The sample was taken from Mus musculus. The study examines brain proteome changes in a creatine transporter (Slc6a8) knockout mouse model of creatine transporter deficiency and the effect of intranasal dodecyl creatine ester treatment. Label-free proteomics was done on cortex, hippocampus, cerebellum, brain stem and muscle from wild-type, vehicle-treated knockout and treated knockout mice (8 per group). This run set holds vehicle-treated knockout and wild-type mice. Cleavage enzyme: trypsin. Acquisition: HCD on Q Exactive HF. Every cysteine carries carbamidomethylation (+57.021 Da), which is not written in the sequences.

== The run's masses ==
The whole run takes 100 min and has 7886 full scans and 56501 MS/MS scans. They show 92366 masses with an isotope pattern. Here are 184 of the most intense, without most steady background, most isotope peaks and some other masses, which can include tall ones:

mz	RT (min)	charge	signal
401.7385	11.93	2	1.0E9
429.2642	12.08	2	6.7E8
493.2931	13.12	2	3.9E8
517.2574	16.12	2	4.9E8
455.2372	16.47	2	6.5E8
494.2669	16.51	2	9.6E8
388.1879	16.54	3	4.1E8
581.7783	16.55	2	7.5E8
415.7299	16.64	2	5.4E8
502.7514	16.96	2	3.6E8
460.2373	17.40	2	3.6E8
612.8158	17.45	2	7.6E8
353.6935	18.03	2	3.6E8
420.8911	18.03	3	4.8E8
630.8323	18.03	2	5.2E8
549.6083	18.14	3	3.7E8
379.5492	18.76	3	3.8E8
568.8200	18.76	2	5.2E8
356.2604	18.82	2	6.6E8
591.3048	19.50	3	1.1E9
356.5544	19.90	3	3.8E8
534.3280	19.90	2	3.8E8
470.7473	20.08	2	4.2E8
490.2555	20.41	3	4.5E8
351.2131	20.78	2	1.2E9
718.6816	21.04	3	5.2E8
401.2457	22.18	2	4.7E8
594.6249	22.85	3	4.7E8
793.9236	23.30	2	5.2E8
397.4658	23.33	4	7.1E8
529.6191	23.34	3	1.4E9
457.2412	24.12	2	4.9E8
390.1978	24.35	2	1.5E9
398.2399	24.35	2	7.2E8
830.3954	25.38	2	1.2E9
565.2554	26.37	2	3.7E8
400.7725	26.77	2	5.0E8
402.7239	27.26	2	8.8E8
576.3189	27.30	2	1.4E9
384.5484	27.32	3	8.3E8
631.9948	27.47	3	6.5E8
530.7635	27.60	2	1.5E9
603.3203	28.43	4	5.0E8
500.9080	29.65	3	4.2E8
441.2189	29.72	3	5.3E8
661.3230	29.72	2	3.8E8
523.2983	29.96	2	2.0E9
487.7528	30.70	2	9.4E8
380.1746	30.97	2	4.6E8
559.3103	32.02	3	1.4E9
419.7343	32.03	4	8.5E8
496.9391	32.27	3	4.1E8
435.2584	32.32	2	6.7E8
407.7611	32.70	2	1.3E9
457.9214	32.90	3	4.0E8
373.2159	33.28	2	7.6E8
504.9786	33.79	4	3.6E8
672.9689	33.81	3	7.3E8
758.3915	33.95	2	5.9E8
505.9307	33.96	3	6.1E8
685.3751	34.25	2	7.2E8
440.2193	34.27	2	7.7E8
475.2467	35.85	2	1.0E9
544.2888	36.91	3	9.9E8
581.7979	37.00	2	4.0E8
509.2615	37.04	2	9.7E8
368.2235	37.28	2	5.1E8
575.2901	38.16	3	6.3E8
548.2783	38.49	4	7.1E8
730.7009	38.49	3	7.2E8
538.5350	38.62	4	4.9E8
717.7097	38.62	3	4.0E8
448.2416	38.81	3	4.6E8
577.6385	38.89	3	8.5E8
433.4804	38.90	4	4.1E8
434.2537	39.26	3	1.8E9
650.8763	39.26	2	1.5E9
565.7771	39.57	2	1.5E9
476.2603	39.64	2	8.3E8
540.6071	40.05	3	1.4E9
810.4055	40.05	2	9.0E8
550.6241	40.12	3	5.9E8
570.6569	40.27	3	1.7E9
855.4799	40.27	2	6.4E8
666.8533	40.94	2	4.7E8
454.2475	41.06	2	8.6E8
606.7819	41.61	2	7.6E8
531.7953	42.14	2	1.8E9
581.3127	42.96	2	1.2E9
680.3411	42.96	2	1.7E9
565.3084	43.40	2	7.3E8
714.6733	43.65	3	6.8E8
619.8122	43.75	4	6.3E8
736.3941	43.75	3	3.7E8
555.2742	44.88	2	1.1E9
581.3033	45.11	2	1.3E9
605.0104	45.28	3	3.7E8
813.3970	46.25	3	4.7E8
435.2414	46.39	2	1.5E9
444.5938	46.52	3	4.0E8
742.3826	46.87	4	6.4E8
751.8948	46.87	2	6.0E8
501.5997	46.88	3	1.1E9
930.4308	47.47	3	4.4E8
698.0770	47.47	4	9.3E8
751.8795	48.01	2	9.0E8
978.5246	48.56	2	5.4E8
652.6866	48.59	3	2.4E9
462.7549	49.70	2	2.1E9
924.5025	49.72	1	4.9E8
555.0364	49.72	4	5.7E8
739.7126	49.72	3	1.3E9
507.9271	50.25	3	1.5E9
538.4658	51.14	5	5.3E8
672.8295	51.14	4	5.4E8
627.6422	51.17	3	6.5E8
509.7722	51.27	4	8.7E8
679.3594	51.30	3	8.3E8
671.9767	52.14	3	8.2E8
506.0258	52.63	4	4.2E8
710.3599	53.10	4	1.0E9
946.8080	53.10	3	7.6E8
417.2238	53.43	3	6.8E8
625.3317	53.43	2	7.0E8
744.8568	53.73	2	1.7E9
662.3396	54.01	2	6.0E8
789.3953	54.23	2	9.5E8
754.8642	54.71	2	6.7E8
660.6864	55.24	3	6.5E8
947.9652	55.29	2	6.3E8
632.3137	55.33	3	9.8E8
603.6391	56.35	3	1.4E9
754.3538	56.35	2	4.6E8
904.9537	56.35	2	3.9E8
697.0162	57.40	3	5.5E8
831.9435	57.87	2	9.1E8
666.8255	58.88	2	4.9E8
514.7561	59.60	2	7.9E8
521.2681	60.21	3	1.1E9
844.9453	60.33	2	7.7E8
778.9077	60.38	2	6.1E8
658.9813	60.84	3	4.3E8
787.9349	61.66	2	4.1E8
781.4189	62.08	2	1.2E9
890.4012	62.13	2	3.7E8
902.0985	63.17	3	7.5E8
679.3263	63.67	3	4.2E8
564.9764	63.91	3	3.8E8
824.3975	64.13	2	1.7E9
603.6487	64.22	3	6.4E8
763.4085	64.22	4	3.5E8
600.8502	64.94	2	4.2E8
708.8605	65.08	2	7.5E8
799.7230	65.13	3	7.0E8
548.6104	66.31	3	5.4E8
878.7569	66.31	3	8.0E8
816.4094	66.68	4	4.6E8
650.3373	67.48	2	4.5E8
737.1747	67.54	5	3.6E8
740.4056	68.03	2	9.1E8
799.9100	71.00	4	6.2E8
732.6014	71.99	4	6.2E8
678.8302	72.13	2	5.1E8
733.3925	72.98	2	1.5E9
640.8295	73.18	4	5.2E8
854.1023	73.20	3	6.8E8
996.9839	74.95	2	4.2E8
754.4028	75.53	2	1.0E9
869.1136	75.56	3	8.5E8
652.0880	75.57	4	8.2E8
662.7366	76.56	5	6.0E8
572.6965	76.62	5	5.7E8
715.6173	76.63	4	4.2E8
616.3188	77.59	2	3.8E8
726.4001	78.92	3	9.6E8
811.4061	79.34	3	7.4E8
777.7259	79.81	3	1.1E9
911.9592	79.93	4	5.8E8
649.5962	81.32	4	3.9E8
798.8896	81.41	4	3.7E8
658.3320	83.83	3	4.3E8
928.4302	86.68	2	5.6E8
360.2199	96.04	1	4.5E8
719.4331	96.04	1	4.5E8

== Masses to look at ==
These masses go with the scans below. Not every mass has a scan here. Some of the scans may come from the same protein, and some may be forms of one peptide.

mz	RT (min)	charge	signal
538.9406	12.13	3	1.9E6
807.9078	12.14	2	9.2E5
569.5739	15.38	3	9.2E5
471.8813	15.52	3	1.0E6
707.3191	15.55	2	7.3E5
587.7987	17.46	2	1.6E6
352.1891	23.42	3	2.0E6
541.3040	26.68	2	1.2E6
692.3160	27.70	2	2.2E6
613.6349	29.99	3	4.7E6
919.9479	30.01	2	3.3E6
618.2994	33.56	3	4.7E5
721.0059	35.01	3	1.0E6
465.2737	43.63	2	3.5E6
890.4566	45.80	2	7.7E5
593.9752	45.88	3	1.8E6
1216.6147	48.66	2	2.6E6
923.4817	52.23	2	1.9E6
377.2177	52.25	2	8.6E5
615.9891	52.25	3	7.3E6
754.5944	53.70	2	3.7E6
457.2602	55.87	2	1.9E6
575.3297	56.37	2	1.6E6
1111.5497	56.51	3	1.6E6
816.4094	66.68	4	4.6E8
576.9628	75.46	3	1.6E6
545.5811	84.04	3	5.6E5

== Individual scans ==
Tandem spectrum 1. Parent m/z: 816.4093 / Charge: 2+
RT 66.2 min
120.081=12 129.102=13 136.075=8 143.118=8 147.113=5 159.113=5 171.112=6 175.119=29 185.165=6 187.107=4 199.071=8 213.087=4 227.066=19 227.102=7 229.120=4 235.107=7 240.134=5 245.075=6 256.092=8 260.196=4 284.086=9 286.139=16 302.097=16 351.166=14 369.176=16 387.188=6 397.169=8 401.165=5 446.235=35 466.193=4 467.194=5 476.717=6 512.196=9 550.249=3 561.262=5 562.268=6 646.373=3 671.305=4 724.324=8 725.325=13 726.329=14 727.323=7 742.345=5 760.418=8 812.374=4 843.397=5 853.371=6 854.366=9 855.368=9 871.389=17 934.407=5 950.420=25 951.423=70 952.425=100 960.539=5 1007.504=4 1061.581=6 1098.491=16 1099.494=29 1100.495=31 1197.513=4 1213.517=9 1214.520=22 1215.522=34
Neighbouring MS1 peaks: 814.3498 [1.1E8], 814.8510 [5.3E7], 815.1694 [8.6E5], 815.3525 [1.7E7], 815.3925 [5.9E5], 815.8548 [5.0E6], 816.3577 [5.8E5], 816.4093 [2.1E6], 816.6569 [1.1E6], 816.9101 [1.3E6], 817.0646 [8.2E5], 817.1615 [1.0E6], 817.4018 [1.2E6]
Candidate sequences: no reliable match

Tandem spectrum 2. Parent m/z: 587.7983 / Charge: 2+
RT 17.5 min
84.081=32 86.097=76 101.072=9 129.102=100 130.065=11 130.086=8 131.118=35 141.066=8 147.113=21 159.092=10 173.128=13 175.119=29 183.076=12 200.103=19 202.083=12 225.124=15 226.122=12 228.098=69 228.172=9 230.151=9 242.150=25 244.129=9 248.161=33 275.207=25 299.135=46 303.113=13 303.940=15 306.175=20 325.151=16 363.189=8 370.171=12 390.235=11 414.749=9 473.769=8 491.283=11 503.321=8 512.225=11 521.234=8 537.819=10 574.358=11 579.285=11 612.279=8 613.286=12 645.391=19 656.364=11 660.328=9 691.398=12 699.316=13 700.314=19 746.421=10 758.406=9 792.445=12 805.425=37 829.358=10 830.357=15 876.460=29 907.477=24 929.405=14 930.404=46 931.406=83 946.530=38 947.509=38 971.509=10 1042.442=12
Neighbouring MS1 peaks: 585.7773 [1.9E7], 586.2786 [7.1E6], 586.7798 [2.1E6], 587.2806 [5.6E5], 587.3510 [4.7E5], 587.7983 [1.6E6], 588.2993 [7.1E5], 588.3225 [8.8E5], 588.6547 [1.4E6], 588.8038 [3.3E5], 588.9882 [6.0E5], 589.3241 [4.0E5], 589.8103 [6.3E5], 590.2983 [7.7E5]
Candidate sequences:
#1 SPNACRRTGR [strong]
Source protein: Acyl-CoA thioesterase 1 (Acot1, A0A1Y7VMQ6)
Fragment matches: 175.119 = y1; 299.135 = b3; 370.171 = b4; 579.285 = parent-NH3++; 645.391 = y5; 805.425 = y6; 876.460 = y7

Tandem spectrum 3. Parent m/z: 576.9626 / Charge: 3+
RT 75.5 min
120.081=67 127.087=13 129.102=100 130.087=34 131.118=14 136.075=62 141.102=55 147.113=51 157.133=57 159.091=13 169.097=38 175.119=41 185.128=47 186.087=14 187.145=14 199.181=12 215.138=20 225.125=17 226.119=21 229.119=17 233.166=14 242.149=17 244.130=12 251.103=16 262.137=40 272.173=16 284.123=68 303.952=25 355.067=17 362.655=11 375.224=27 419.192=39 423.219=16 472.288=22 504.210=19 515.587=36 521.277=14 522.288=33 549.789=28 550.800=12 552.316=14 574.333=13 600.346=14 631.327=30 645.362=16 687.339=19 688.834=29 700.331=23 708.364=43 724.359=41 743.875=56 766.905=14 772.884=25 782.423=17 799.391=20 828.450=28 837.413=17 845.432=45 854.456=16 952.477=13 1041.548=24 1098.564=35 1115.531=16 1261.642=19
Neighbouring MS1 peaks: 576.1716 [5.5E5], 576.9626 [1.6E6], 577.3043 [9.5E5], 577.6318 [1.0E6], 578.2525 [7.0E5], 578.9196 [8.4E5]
Candidate sequences:
#1 IAPADYGPVHWFLDK [very strong]
Source protein: Obscurin (Obscn, A2AAJ9)
Fragment matches: 120.081 = imm F; 129.102 = y1-H2O; 130.087 = y1-NH3; 136.075 = imm Y; 141.102 = int. AP-CO; 147.113 = y1; 157.133 = a2; 159.091 = imm W; 169.097 = int. AP; 185.128 = b2; 229.119 = int. LD; 244.130 = y2-H2O; 262.137 = y2; 284.123 = int. PAD; 375.224 = y3; 423.219 = y6++; 504.210 = int. PADYG; 515.587 = y13+++; 521.277 = y8++; 522.288 = y4; 549.789 = y9++; 631.327 = y10++; 688.834 = y11++; 708.364 = y5; 724.359 = y12++; 772.884 = y13++; 799.391 = y14-H2O++; 845.432 = y6; 1041.548 = y8; 1098.564 = y9; 1261.642 = y10

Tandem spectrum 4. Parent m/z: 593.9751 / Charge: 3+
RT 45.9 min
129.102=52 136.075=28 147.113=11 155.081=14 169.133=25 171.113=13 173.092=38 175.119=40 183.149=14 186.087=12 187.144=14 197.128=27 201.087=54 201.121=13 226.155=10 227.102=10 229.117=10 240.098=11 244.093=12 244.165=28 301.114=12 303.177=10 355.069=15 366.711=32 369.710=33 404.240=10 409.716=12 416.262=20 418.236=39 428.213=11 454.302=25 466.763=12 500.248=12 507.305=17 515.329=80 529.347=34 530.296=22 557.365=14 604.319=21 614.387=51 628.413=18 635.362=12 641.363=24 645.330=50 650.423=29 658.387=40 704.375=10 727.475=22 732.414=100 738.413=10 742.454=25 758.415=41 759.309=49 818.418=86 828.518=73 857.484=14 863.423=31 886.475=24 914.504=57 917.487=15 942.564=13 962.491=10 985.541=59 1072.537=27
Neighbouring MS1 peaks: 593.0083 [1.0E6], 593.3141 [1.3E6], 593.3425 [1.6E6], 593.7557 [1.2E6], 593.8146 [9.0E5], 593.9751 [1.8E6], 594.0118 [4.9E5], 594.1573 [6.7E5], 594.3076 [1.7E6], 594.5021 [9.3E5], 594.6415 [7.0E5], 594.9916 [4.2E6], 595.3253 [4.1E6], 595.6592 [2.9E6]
Candidate sequences:
#1 YSLKQDGAVCELQIR [strong]
Source protein: Obscurin (Obscn, A2AAJ9)
Fragment matches: 136.075 = imm Y; 175.119 = y1; 409.716 = y6++; 416.262 = y3; 529.347 = y4; 641.363 = y5-NH3; 658.387 = y5; 818.418 = y6; 863.423 = b8; 917.487 = y7; 962.491 = b9
Probably mixed in: GQDIKVPPPLPQFGRK (3+), giving 147.113 = y1; 186.087 = b2; 301.114 = b3; 507.305 = y4; 635.362 = y5; 732.414 = y6; 738.413 = b7

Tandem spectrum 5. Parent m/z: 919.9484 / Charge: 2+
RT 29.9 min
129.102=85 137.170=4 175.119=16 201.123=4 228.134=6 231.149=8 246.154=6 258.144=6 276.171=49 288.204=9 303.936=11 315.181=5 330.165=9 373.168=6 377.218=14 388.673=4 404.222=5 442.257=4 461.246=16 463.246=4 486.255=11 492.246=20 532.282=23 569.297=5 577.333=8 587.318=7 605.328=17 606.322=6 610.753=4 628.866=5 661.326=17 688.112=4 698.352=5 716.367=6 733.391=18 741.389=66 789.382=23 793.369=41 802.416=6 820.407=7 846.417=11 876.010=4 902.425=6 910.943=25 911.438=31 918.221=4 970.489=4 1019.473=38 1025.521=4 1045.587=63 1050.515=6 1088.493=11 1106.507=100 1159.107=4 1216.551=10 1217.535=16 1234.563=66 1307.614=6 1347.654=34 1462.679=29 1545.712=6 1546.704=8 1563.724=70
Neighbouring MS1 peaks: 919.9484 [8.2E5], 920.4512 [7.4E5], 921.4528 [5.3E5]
Candidate sequences:
#1 FKTDLQSTEQEAGGTAR [very strong]
Source protein: Obscurin (Obscn, A2AAJ9)
Fragment matches: 175.119 = y1; 246.154 = y2; 276.171 = b2; 330.165 = int. TDL; 377.218 = b3; 404.222 = y4; 461.246 = y5; 492.246 = b4; 532.282 = y6; 577.333 = a5; 587.318 = b5-H2O; 605.328 = b5; 661.326 = y7; 716.367 = b6-NH3; 733.391 = b6; 789.382 = y8; 802.416 = b7-H2O; 820.407 = b7; 846.417 = y16++; 910.943 = parent-H2O++; 911.438 = parent-NH3++; 1019.473 = y10; 1050.515 = b9; 1088.493 = y11-H2O; 1106.507 = y11; 1216.551 = y12-H2O; 1217.535 = y12-NH3; 1234.563 = y12; 1307.614 = b11; 1347.654 = y13; 1462.679 = y14; 1545.712 = y15-H2O; 1546.704 = y15-NH3; 1563.724 = y15

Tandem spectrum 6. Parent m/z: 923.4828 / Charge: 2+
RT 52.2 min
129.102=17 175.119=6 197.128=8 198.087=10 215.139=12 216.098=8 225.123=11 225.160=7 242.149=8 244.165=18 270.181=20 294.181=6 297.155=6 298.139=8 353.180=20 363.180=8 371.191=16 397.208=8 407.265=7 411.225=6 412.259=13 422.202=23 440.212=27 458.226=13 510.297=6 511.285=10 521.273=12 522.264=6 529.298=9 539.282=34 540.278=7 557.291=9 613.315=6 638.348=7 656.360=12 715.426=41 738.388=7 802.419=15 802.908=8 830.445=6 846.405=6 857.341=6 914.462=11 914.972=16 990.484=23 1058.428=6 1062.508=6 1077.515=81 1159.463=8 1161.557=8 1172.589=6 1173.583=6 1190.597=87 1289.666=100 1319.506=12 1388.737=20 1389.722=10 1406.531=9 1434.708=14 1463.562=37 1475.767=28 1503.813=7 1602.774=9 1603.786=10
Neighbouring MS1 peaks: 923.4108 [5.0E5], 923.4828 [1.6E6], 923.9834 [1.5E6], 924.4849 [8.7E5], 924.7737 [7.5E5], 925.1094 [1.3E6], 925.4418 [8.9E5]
Candidate sequences:
#1 ELQSVVLSCDFRPAPK [very strong]
Source protein: Obscurin (Obscn, A2AAJ9)
Fragment matches: 129.102 = y1-H2O; 198.087 = int. QS-H2O; 215.139 = a2; 216.098 = int. QS; 225.123 = b2-H2O; 242.149 = int. LQ; 244.165 = y2; 353.180 = b3-H2O; 371.191 = b3; 412.259 = y4; 440.212 = b4-H2O; 458.226 = b4; 529.298 = a5; 539.282 = b5-H2O; 557.291 = b5; 638.348 = b6-H2O; 656.360 = b6; 715.426 = y6; 738.388 = y13++; 802.419 = y14++; 830.445 = y7; 914.462 = parent-H2O++; 914.972 = parent-NH3++; 990.484 = y8; 1077.515 = y9; 1172.589 = y10-H2O; 1173.583 = y10-NH3; 1190.597 = y10; 1289.666 = y11; 1388.737 = y12; 1434.708 = b12; 1475.767 = y13; 1602.774 = b14; 1603.786 = b14 isotope

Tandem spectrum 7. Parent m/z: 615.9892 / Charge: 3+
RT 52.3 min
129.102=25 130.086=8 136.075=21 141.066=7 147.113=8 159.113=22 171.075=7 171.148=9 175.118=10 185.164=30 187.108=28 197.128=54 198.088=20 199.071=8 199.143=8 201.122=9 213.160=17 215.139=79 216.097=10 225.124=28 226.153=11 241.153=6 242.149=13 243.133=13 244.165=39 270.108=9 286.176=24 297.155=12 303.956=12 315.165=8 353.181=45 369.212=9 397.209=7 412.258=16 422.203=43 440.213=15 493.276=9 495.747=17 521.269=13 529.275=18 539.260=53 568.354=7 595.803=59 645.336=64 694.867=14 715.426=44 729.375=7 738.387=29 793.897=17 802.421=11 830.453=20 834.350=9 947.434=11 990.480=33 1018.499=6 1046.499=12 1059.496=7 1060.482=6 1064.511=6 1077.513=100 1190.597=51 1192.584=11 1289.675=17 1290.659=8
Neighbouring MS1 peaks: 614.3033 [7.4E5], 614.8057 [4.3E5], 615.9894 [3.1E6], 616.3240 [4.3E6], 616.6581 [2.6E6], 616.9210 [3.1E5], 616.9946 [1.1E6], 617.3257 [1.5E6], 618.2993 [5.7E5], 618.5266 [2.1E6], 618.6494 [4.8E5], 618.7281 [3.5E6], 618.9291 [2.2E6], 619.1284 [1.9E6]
Same neutral mass as scan 6, in a different charge state and at about the same time. The peaks in common include that scan's y6, y7, y8, y9, y10, y11, y13++ and y14++.
Candidate sequences:
#1 ELQSVVLSCDFRPAPK [very strong]
Source protein: Obscurin (Obscn, A2AAJ9)
Fragment matches: 129.102 = y1-H2O; 130.086 = y1-NH3; 147.113 = y1; 159.113 = int. SV-CO; 171.148 = int. VV-CO; 185.164 = int. VL-CO; 187.108 = int. SV; 198.088 = int. QS-H2O; 199.143 = int. VV; 201.122 = int. LS; 213.160 = int. VL; 215.139 = a2; 216.097 = int. QS; 225.124 = b2-H2O; 226.153 = y2-H2O; 242.149 = int. LQ; 243.133 = b2; 244.165 = y2; 286.176 = int. SVV; 297.155 = int. QSV-H2O; 315.165 = int. QSV; 353.181 = b3-H2O; 412.258 = y4; 440.213 = b4-H2O; 495.747 = y8++; 539.260 = y9++; 568.354 = y5; 595.803 = y10++; 645.336 = y11++; 694.867 = y12++; 715.426 = y6; 729.375 = y13-H2O++; 738.387 = y13++; 793.897 = y14-NH3++; 802.421 = y14++; 830.453 = y7; 990.480 = y8; 1059.496 = y9-H2O; 1060.482 = y9-NH3; 1077.513 = y9; 1190.597 = y10; 1289.675 = y11

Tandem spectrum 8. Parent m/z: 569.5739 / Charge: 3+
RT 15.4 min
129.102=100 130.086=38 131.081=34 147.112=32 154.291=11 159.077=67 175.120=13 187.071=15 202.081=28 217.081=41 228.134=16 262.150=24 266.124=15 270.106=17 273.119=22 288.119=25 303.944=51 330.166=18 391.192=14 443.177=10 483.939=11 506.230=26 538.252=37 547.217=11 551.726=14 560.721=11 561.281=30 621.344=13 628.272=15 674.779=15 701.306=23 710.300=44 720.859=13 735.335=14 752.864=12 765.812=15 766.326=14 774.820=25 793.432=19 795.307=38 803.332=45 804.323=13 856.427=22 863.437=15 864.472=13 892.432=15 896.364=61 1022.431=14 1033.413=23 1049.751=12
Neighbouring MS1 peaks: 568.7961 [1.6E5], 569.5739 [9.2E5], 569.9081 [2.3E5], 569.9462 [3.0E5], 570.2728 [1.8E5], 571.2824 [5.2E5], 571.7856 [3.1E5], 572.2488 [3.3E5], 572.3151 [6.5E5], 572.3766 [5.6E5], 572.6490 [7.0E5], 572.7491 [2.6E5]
Candidate sequences:
#1 TGEADLSHTSSDDESR [very strong]
Source protein: Obscurin (Obscn, A2AAJ9)
Fragment matches: 131.081 = a2; 159.077 = b2; 175.120 = y1; 187.071 = int. GE; 217.081 = int. ES; 262.150 = y2; 270.106 = b3-H2O; 288.119 = b3; 391.192 = y3; 551.726 = y10-H2O++; 560.721 = y10++; 674.779 = y12++; 701.306 = y13-H2O++; 710.300 = y13++; 765.812 = y14-H2O++; 774.820 = y14++; 795.307 = y7; 803.332 = y15++; 896.364 = y8; 1033.413 = y9

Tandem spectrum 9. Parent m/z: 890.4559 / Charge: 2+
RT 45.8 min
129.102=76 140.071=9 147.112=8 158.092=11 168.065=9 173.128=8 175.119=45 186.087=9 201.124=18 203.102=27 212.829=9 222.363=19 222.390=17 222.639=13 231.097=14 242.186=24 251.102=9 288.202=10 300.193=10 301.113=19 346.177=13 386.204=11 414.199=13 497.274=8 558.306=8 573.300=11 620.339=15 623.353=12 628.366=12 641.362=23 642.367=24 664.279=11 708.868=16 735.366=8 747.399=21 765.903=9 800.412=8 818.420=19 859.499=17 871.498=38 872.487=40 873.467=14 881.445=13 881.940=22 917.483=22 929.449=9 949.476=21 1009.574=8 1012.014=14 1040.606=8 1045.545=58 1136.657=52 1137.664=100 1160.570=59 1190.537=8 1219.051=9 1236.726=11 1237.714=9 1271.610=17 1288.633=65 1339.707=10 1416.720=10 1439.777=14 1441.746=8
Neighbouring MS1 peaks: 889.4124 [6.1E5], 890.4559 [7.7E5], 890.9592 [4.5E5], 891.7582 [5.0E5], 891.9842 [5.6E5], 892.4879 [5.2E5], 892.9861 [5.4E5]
Same neutral mass as scan 4, in a different charge state and at about the same time. Shared peaks include scan 4's y1, y6 and y7.
Candidate sequences:
#1 YSLKQDGAVCELQIR [very strong]
Source protein: Obscurin (Obscn, A2AAJ9)
Fragment matches: 158.092 = y1-NH3; 175.119 = y1; 251.102 = b2; 288.202 = y2; 301.113 = int. QDG; 346.177 = b3-H2O; 620.339 = b5; 641.362 = y5-NH3; 708.868 = y12++; 735.366 = b6; 800.412 = y6-H2O; 818.420 = y6; 881.445 = parent-H2O++; 881.940 = parent-NH3++; 917.483 = y7; 1045.545 = y9; 1160.570 = y10; 1271.610 = y11-NH3; 1288.633 = y11; 1416.720 = y12

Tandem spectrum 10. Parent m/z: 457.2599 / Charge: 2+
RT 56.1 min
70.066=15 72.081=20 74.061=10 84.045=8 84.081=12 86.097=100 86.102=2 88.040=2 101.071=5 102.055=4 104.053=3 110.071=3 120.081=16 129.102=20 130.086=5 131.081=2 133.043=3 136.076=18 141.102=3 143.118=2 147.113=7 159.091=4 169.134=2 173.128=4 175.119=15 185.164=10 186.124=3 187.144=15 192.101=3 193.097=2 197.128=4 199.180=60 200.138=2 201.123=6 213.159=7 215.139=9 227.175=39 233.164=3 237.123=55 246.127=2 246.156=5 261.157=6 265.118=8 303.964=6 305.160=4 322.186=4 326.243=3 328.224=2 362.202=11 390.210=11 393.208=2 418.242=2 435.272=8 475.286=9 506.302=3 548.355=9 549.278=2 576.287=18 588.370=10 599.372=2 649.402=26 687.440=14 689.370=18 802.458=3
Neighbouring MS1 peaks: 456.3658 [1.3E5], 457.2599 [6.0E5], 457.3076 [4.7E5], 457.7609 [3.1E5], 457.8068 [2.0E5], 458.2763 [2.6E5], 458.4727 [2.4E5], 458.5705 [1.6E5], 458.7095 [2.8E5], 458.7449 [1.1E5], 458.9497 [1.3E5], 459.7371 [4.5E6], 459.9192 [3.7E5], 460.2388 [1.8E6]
Candidate sequences:
#1 TYTLIFR [very strong]
Source protein: Obscurin (Obscn, A2AAJ9)
Fragment matches: 74.061 = a1; 86.097 = imm L/I; 120.081 = imm F; 136.076 = imm Y; 175.119 = y1; 237.123 = a2; 265.118 = b2; 305.160 = y2-NH3; 322.186 = y2; 328.224 = int. TLI; 418.242 = y3-NH3; 435.272 = y3; 548.355 = y4; 649.402 = y5

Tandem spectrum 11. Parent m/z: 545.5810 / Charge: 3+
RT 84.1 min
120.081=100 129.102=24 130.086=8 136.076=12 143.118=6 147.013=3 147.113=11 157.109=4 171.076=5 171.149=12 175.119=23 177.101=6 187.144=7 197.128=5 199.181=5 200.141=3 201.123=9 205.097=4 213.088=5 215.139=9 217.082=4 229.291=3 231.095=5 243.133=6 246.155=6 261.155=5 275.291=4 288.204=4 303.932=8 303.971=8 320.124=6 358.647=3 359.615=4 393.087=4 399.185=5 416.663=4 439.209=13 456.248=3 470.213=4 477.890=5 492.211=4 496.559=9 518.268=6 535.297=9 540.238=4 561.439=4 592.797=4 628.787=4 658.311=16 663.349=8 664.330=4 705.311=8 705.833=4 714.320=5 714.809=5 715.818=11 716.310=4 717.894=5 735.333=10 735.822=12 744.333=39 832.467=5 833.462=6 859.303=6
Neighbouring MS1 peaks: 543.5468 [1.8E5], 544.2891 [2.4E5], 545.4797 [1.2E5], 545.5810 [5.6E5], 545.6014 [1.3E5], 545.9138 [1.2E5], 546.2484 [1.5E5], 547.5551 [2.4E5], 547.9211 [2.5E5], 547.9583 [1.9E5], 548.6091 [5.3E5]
Candidate sequences:
#1 FGDMQEIIQNFVR + a calcium ion in place of two protons (+37.947 Da) (site open) [strong]
Source protein: Protein NDRG2 (Ndrg2, Q9QYG0)
Fragment matches: 120.081 = imm F; 157.109 = y1-H2O; 175.119 = y1; 177.101 = a2; 205.097 = b2; 320.124 = b3; 439.209 = y10+++; 496.559 = y12+++; 518.268 = y4-NH3; 535.297 = y4; 592.797 = y9++; 658.311 = y10++; 663.349 = y5; 715.818 = y11++; 735.333 = y12-H2O++; 735.822 = y12-NH3++; 744.333 = y12++; 859.303 = b7

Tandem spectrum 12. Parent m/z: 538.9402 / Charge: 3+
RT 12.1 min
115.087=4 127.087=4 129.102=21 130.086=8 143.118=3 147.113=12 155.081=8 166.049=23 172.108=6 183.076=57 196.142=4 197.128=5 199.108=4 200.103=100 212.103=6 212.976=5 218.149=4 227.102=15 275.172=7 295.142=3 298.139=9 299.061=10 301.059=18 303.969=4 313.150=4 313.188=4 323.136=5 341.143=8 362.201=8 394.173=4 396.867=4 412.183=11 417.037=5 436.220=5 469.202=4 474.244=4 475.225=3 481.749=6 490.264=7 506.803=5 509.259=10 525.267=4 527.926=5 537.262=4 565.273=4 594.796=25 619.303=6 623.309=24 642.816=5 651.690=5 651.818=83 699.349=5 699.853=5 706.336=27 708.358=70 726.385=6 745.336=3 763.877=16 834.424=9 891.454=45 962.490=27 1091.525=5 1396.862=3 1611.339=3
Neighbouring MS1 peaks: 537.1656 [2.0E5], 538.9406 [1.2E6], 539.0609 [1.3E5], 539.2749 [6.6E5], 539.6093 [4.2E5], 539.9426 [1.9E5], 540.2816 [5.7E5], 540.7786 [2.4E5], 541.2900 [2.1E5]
Candidate sequences:
#1 AQIGGPEAGKSEQSGAK [very strong]
Source protein: Heat shock protein beta-1 (Hspb1, P14602)
Fragment matches: 127.087 = int. GP-CO; 129.102 = y1-H2O; 130.086 = y1-NH3; 147.113 = y1; 155.081 = int. GP; 172.108 = a2; 183.076 = b2-NH3; 199.108 = int. PE-CO; 200.103 = b2; 212.103 = int. GGP; 218.149 = y2; 227.102 = int. PE; 275.172 = y3; 298.139 = int. PEA; 313.188 = b3; 341.143 = int. GGPE; 362.201 = y4; 481.749 = y10++; 490.264 = y5; 537.262 = y11-H2O++; 594.796 = y12++; 619.303 = y6; 623.309 = y13++; 642.816 = y14-H2O++; 651.818 = y14++; 699.853 = y15-NH3++; 706.336 = y7; 708.358 = y15++; 763.877 = y16-NH3++; 834.424 = y8; 891.454 = y9; 962.490 = y10; 1091.525 = y11

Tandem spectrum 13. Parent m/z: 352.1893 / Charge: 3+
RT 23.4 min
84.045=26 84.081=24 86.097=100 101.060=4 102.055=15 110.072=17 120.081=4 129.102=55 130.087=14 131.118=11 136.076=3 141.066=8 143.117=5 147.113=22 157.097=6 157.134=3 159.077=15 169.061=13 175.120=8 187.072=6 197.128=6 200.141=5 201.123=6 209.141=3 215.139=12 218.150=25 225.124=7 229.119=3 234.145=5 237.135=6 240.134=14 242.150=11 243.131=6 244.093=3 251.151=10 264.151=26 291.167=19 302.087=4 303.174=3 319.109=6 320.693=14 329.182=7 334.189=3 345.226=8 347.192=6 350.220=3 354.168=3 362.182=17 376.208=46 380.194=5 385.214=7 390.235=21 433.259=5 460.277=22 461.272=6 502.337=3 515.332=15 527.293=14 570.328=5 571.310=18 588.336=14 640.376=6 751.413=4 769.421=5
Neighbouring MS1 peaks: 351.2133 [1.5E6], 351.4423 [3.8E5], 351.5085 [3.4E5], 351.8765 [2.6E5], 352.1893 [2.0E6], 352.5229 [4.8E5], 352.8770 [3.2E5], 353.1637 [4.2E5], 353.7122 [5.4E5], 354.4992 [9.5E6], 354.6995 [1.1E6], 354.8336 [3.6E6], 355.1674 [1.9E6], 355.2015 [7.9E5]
Candidate sequences:
#1 EGVELHVGSK [very strong]
Source protein: Obscurin (Obscn, A2AAJ9)
Fragment matches: 84.045 = imm E-H2O; 84.081 = imm K-NH3; 86.097 = imm L/I; 102.055 = a1; 110.072 = imm H; 129.102 = y1-H2O; 130.087 = y1-NH3; 147.113 = y1; 157.097 = int. GV; 159.077 = a2; 169.061 = b2-H2O; 187.072 = b2; 201.123 = int. VE-CO; 209.141 = int. HV-CO; 229.119 = int. VE; 234.145 = y2; 237.135 = int. HV; 251.151 = int. LH; 264.151 = y5++; 291.167 = y3; 320.693 = y6++; 350.220 = int. LHV; 362.182 = int. ELH-H2O; 376.208 = y7-H2O++; 380.194 = int. ELH; 385.214 = y7++; 390.235 = y4; 527.293 = y5; 640.376 = y6; 751.413 = y7-H2O; 769.421 = y7

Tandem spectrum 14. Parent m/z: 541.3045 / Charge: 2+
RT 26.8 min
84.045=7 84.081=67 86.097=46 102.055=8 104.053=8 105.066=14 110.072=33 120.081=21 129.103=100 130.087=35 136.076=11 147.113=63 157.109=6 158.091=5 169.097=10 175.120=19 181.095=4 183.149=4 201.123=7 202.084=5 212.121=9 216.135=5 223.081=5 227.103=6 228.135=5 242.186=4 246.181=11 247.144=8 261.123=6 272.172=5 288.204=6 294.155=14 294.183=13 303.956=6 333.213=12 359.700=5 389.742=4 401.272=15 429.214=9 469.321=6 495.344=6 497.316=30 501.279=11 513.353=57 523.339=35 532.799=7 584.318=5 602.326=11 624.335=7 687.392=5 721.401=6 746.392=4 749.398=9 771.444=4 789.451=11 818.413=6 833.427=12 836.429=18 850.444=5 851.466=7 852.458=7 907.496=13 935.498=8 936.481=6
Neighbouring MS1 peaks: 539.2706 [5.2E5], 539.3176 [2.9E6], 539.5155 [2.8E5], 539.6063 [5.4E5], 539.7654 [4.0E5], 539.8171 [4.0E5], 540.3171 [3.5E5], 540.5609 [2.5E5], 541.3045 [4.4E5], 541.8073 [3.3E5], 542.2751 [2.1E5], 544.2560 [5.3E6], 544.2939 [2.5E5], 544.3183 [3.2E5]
Candidate sequences:
#1 RGSSITFSVK [very strong]
Source protein: Obscurin (Obscn, A2AAJ9)
Fragment matches: 84.081 = imm K-NH3; 86.097 = imm L/I; 120.081 = imm F; 129.103 = y1-H2O; 130.087 = y1-NH3; 147.113 = y1; 246.181 = y2; 333.213 = y3; 501.279 = b5; 584.318 = b6-H2O; 602.326 = b6; 721.401 = a7; 749.398 = b7; 818.413 = b8-H2O; 836.429 = b8; 907.496 = y9-H2O; 935.498 = b9

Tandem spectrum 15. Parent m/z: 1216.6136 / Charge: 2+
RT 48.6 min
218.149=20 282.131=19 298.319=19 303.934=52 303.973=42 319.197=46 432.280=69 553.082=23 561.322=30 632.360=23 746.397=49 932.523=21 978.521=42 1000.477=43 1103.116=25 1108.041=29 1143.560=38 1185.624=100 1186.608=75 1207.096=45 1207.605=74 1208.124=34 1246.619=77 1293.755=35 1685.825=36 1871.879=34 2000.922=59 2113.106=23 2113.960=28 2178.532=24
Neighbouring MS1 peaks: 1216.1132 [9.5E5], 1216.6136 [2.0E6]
Candidate sequences: no confident match

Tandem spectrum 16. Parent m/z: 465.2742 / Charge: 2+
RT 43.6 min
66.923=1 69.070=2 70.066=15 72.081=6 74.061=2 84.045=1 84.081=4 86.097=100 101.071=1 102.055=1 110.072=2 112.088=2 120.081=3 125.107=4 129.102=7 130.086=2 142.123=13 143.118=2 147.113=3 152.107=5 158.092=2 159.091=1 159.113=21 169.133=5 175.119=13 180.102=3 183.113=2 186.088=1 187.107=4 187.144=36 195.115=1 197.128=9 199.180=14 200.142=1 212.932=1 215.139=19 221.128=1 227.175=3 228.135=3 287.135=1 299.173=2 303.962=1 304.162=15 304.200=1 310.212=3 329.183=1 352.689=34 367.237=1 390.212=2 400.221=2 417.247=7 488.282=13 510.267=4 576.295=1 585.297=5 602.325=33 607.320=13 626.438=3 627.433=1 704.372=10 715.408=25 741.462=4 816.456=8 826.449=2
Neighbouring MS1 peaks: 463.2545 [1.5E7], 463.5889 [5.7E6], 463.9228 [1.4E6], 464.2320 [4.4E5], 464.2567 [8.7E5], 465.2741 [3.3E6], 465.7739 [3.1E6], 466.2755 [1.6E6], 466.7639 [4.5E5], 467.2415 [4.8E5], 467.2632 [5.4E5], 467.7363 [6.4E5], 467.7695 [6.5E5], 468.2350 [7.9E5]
Candidate sequences:
#1 LTINALER [very strong]
Source protein: Obscurin (Obscn, A2AAJ9)
Fragment matches: 74.061 = imm T; 84.045 = imm E-H2O; 86.097 = imm L/I; 102.055 = imm E; 112.088 = imm R-NH3; 158.092 = y1-NH3; 175.119 = y1; 186.088 = int. NA; 187.144 = a2; 197.128 = b2-H2O; 215.139 = b2; 228.135 = int. IN; 287.135 = y2-NH3; 299.173 = int. INA; 304.162 = y2; 310.212 = b3-H2O; 329.183 = int. TIN; 400.221 = y3-NH3; 417.247 = y3; 488.282 = y4; 585.297 = y5-NH3; 602.325 = y5; 715.408 = y6; 816.456 = y7

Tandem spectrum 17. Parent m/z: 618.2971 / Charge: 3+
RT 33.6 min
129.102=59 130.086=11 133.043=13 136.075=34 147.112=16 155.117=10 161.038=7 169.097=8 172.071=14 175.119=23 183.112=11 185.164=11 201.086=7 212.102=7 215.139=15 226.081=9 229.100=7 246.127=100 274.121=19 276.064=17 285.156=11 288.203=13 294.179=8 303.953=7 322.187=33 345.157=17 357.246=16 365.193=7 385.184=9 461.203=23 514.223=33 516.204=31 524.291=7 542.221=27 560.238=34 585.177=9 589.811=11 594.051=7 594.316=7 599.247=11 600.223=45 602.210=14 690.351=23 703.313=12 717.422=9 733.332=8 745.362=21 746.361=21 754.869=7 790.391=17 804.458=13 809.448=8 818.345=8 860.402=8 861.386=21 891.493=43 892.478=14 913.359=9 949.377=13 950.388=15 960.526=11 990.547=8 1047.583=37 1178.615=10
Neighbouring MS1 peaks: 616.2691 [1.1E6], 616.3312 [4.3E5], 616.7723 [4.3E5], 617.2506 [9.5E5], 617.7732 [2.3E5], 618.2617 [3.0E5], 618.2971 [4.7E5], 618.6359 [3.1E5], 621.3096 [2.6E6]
Candidate sequences:
#1 CLAENSMGVSSTKAELR [strong]
Source protein: Obscurin (Obscn, A2AAJ9)
Fragment matches: 133.043 = a1; 175.119 = y1; 246.127 = a2; 274.121 = b2; 288.203 = y2; 345.157 = b3; 524.291 = y10++; 589.811 = y11++; 690.351 = y13++; 717.422 = y6; 746.361 = y14-NH3++; 754.869 = y14++; 790.391 = y15++; 804.458 = y7; 891.493 = y8; 990.547 = y9; 1047.583 = y10; 1178.615 = y11

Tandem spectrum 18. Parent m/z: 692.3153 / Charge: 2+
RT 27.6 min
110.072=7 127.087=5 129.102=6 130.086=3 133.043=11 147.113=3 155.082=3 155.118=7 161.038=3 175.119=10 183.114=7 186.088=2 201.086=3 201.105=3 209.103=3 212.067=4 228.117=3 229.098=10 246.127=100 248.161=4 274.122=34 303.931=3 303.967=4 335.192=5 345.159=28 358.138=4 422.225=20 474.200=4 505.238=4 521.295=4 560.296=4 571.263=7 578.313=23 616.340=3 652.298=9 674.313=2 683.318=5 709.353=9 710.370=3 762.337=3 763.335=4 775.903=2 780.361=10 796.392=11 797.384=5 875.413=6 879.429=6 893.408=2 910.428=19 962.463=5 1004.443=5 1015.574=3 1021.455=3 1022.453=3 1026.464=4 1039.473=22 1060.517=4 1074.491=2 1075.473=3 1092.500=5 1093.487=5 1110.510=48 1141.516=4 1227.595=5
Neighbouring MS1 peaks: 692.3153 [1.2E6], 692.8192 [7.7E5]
Relative to scan 17, the neutral mass is about 469.25 Da lighter. The peaks in common include that scan's b2 and b3. Shifted by that mass: scan 17's y9 to 521.295 (y5 here), y11 to 709.353 (y7 here).
Candidate sequences:
#1 CLAENSMGVSSTK [very strong]
Source protein: Obscurin (Obscn, A2AAJ9)
Fragment matches: 129.102 = y1-H2O; 130.086 = y1-NH3; 133.043 = a1; 147.113 = y1; 201.086 = int. AE; 246.127 = a2; 248.161 = y2; 274.122 = b2; 335.192 = y3; 345.159 = b3; 422.225 = y4; 474.200 = b4; 521.295 = y5; 578.313 = y6; 683.318 = parent-H2O++; 709.353 = y7; 796.392 = y8; 893.408 = y9-NH3; 910.428 = y9; 1021.455 = y10-H2O; 1022.453 = y10-NH3; 1039.473 = y10; 1092.500 = y11-H2O; 1093.487 = y11-NH3; 1110.510 = y11

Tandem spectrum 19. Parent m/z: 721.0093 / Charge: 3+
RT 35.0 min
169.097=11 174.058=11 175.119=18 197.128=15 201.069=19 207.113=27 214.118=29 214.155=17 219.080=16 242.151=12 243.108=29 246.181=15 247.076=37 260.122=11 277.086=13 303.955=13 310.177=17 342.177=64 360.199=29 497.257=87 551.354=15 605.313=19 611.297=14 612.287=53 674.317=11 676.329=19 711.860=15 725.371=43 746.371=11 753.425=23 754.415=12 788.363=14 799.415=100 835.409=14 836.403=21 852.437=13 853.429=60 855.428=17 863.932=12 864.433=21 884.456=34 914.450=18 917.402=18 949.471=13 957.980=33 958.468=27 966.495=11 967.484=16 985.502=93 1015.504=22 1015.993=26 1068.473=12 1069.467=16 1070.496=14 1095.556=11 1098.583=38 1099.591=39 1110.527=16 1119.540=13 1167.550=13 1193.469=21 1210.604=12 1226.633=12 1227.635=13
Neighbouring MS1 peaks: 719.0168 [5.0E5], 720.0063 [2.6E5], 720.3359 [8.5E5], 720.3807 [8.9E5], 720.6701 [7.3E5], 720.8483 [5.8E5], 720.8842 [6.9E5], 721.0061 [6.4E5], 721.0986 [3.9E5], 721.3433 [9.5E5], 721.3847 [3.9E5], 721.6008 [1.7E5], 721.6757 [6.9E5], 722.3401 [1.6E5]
Candidate sequences:
#1 MDSTEPAYSEKRYDEIVK [strong]
Source protein: Elongation factor 1-alpha 2 (Eef1a2, P62631)
Fragment matches: 219.080 = a2; 246.181 = y2; 247.076 = b2; 799.415 = y13++; 855.428 = y14-NH3++; 863.932 = y14++; 864.433 = y14++ isotope; 914.450 = y15++; 949.471 = y16-NH3++; 957.980 = y16++; 1015.504 = y17++

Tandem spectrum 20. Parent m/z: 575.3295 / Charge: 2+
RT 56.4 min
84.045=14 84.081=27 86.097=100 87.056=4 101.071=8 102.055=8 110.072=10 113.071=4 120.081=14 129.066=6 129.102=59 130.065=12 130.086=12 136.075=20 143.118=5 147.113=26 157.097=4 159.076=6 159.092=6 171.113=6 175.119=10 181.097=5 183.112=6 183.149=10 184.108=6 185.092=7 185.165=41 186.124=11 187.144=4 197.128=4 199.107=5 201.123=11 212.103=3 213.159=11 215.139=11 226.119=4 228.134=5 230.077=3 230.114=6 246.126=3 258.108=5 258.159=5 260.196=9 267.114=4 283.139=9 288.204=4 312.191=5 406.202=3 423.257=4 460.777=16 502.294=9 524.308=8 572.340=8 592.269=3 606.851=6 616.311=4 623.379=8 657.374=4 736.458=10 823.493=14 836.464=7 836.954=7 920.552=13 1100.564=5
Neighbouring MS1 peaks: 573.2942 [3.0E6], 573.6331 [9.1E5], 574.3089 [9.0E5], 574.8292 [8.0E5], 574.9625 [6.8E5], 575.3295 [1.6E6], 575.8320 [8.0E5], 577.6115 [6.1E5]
Candidate sequences:
#1 AGTPSLVTYLK [very strong]
Source protein: Obscurin (Obscn, A2AAJ9)
Fragment matches: 84.081 = imm K-NH3; 86.097 = imm L/I; 101.071 = a2; 129.066 = b2; 129.102 = y1-H2O; 130.086 = y1-NH3; 136.075 = imm Y; 147.113 = y1; 157.097 = int. PS-CO; 159.076 = int. GT; 171.113 = int. TP-CO; 181.097 = int. TP-H2O; 183.112 = int. SL-H2O; 185.092 = int. PS; 185.165 = int. LV-CO; 199.107 = int. TP; 201.123 = int. SL; 212.103 = b3-H2O; 213.159 = int. LV; 230.114 = b3; 260.196 = y2; 312.191 = y5++; 423.257 = y3; 460.777 = y8++; 502.294 = y9-H2O++; 524.308 = y4; 623.379 = y5; 736.458 = y6; 823.493 = y7; 920.552 = y8

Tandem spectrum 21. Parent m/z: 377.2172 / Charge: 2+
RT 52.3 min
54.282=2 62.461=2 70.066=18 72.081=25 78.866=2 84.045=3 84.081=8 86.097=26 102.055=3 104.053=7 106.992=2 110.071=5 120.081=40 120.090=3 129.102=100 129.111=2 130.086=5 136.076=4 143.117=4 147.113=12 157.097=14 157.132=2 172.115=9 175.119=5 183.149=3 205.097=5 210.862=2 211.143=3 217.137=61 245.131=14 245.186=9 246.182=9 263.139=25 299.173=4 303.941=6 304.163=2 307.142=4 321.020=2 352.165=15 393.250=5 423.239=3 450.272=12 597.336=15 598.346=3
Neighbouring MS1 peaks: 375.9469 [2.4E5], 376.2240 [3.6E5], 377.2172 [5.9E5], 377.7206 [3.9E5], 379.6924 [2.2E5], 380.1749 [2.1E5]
Candidate sequences:
#1 GVFGFVK [very strong]
Source protein: Obscurin (Obscn, A2AAJ9)
Fragment matches: 72.081 = imm V; 84.081 = imm K-NH3; 120.081 = imm F; 129.102 = a2; 130.086 = y1-NH3; 147.113 = y1; 157.097 = b2; 205.097 = int. FG; 246.182 = y2; 299.173 = y5++; 304.163 = b3; 352.165 = int. FGF; 393.250 = y3; 450.272 = y4; 597.336 = y5

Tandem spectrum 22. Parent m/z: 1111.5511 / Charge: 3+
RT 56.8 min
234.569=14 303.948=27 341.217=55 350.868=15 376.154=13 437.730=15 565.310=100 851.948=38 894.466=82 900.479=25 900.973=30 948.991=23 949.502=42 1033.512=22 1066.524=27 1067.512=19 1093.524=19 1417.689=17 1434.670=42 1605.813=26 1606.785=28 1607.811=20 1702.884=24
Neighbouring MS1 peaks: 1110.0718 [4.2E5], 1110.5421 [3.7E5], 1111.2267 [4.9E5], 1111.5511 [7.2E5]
Candidate sequences:
#1 YAEETLSAKDPTQPPPPPLQHYLEQPVER at M+2 [weak]
Source protein: Obscurin (Obscn, A2AAJ9), if the peptide is right
Fragment matches: 851.948 = y14++; 900.479 = y15++; 948.991 = y16++; 1033.512 = y8; 1434.670 = b13; 1605.813 = y13; 1702.884 = y14

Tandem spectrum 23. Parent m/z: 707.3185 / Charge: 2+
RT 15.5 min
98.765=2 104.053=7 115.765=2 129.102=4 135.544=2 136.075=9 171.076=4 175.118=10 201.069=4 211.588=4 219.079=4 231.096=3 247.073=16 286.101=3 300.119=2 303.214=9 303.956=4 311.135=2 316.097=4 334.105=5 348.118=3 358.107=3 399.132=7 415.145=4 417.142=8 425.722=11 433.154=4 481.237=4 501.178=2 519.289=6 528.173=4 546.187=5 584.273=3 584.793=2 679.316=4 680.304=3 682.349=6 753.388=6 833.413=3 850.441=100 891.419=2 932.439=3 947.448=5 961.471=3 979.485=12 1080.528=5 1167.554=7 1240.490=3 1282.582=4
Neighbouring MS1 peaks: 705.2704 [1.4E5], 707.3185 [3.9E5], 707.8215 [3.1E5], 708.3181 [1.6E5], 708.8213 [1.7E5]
Candidate sequences:
#1 MDSTEPAYSEKR [very strong]
Source protein: Elongation factor 1-alpha 2 (Eef1a2, P62631)
Fragment matches: 104.053 = imm M; 136.075 = imm Y; 175.118 = y1; 219.079 = a2; 231.096 = int. TE; 247.073 = b2; 303.214 = y2; 316.097 = b3-H2O; 334.105 = b3; 417.142 = b4-H2O; 425.722 = y7++; 433.154 = int. DSTE; 481.237 = y8-H2O++; 519.289 = y4; 546.187 = b5-H2O; 682.349 = y5; 753.388 = y6; 833.413 = y7-NH3; 850.441 = y7; 961.471 = y8-H2O; 979.485 = y8; 1080.528 = y9; 1167.554 = y10; 1282.582 = y11

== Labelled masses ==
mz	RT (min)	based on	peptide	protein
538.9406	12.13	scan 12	AQIGGPEAGKSEQSGAK	Hspb1
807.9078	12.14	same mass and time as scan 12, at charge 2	AQIGGPEAGKSEQSGAK	Hspb1
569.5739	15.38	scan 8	TGEADLSHTSSDDESR	Obscn
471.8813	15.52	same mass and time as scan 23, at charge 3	MDSTEPAYSEKR	Eef1a2
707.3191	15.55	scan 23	MDSTEPAYSEKR	Eef1a2
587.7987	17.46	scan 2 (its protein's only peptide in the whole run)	SPNACRRTGR	Acot1 (rests on one peptide)
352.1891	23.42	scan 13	EGVELHVGSK	Obscn
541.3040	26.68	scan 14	RGSSITFSVK	Obscn
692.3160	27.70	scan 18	CLAENSMGVSSTK	Obscn
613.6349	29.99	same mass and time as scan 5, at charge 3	FKTDLQSTEQEAGGTAR	Obscn
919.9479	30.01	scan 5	FKTDLQSTEQEAGGTAR	Obscn
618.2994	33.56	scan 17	CLAENSMGVSSTKAELR	Obscn
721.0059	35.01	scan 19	MDSTEPAYSEKRYDEIVK	Eef1a2
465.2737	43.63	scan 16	LTINALER	Obscn
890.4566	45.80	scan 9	YSLKQDGAVCELQIR	Obscn
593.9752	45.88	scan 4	YSLKQDGAVCELQIR	Obscn
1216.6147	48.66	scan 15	no label	-
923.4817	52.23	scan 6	ELQSVVLSCDFRPAPK	Obscn
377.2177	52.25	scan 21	GVFGFVK	Obscn
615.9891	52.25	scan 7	ELQSVVLSCDFRPAPK	Obscn
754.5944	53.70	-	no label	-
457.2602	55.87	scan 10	TYTLIFR	Obscn
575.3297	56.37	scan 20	AGTPSLVTYLK	Obscn
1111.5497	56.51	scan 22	YAEETLSAKDPTQPPPPPLQHYLEQPVER at M+2 (uncertain)	Obscn, if the peptide is right
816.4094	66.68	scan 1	no label	-
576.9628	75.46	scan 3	IAPADYGPVHWFLDK	Obscn
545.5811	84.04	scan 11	FGDMQEIIQNFVR with a calcium ion in place of two protons (+37.947 Da) (unlocalised)	Ndrg2

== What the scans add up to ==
- Scans 3, 4, 5, 6, 7, 8, 9, 10, 13, 14, 16, 17, 18, 20 and 21: 13 peptides of Obscurin (Obscn, A2AAJ9). These scans cover residues 2686-2692, 2914-2929, 3404-3411, 3460-3474, 3838-3852, 5015-5031, 5050-5059, 5744-5770, 6150-6166, 6333-6342 and 7425-7431 of its 8886 residues. Scan 22 may belong here too.
- Scans 19 and 23: 2 peptides of Elongation factor 1-alpha 2 (Eef1a2, P62631). These scans cover residues 155-172 of its 463 residues.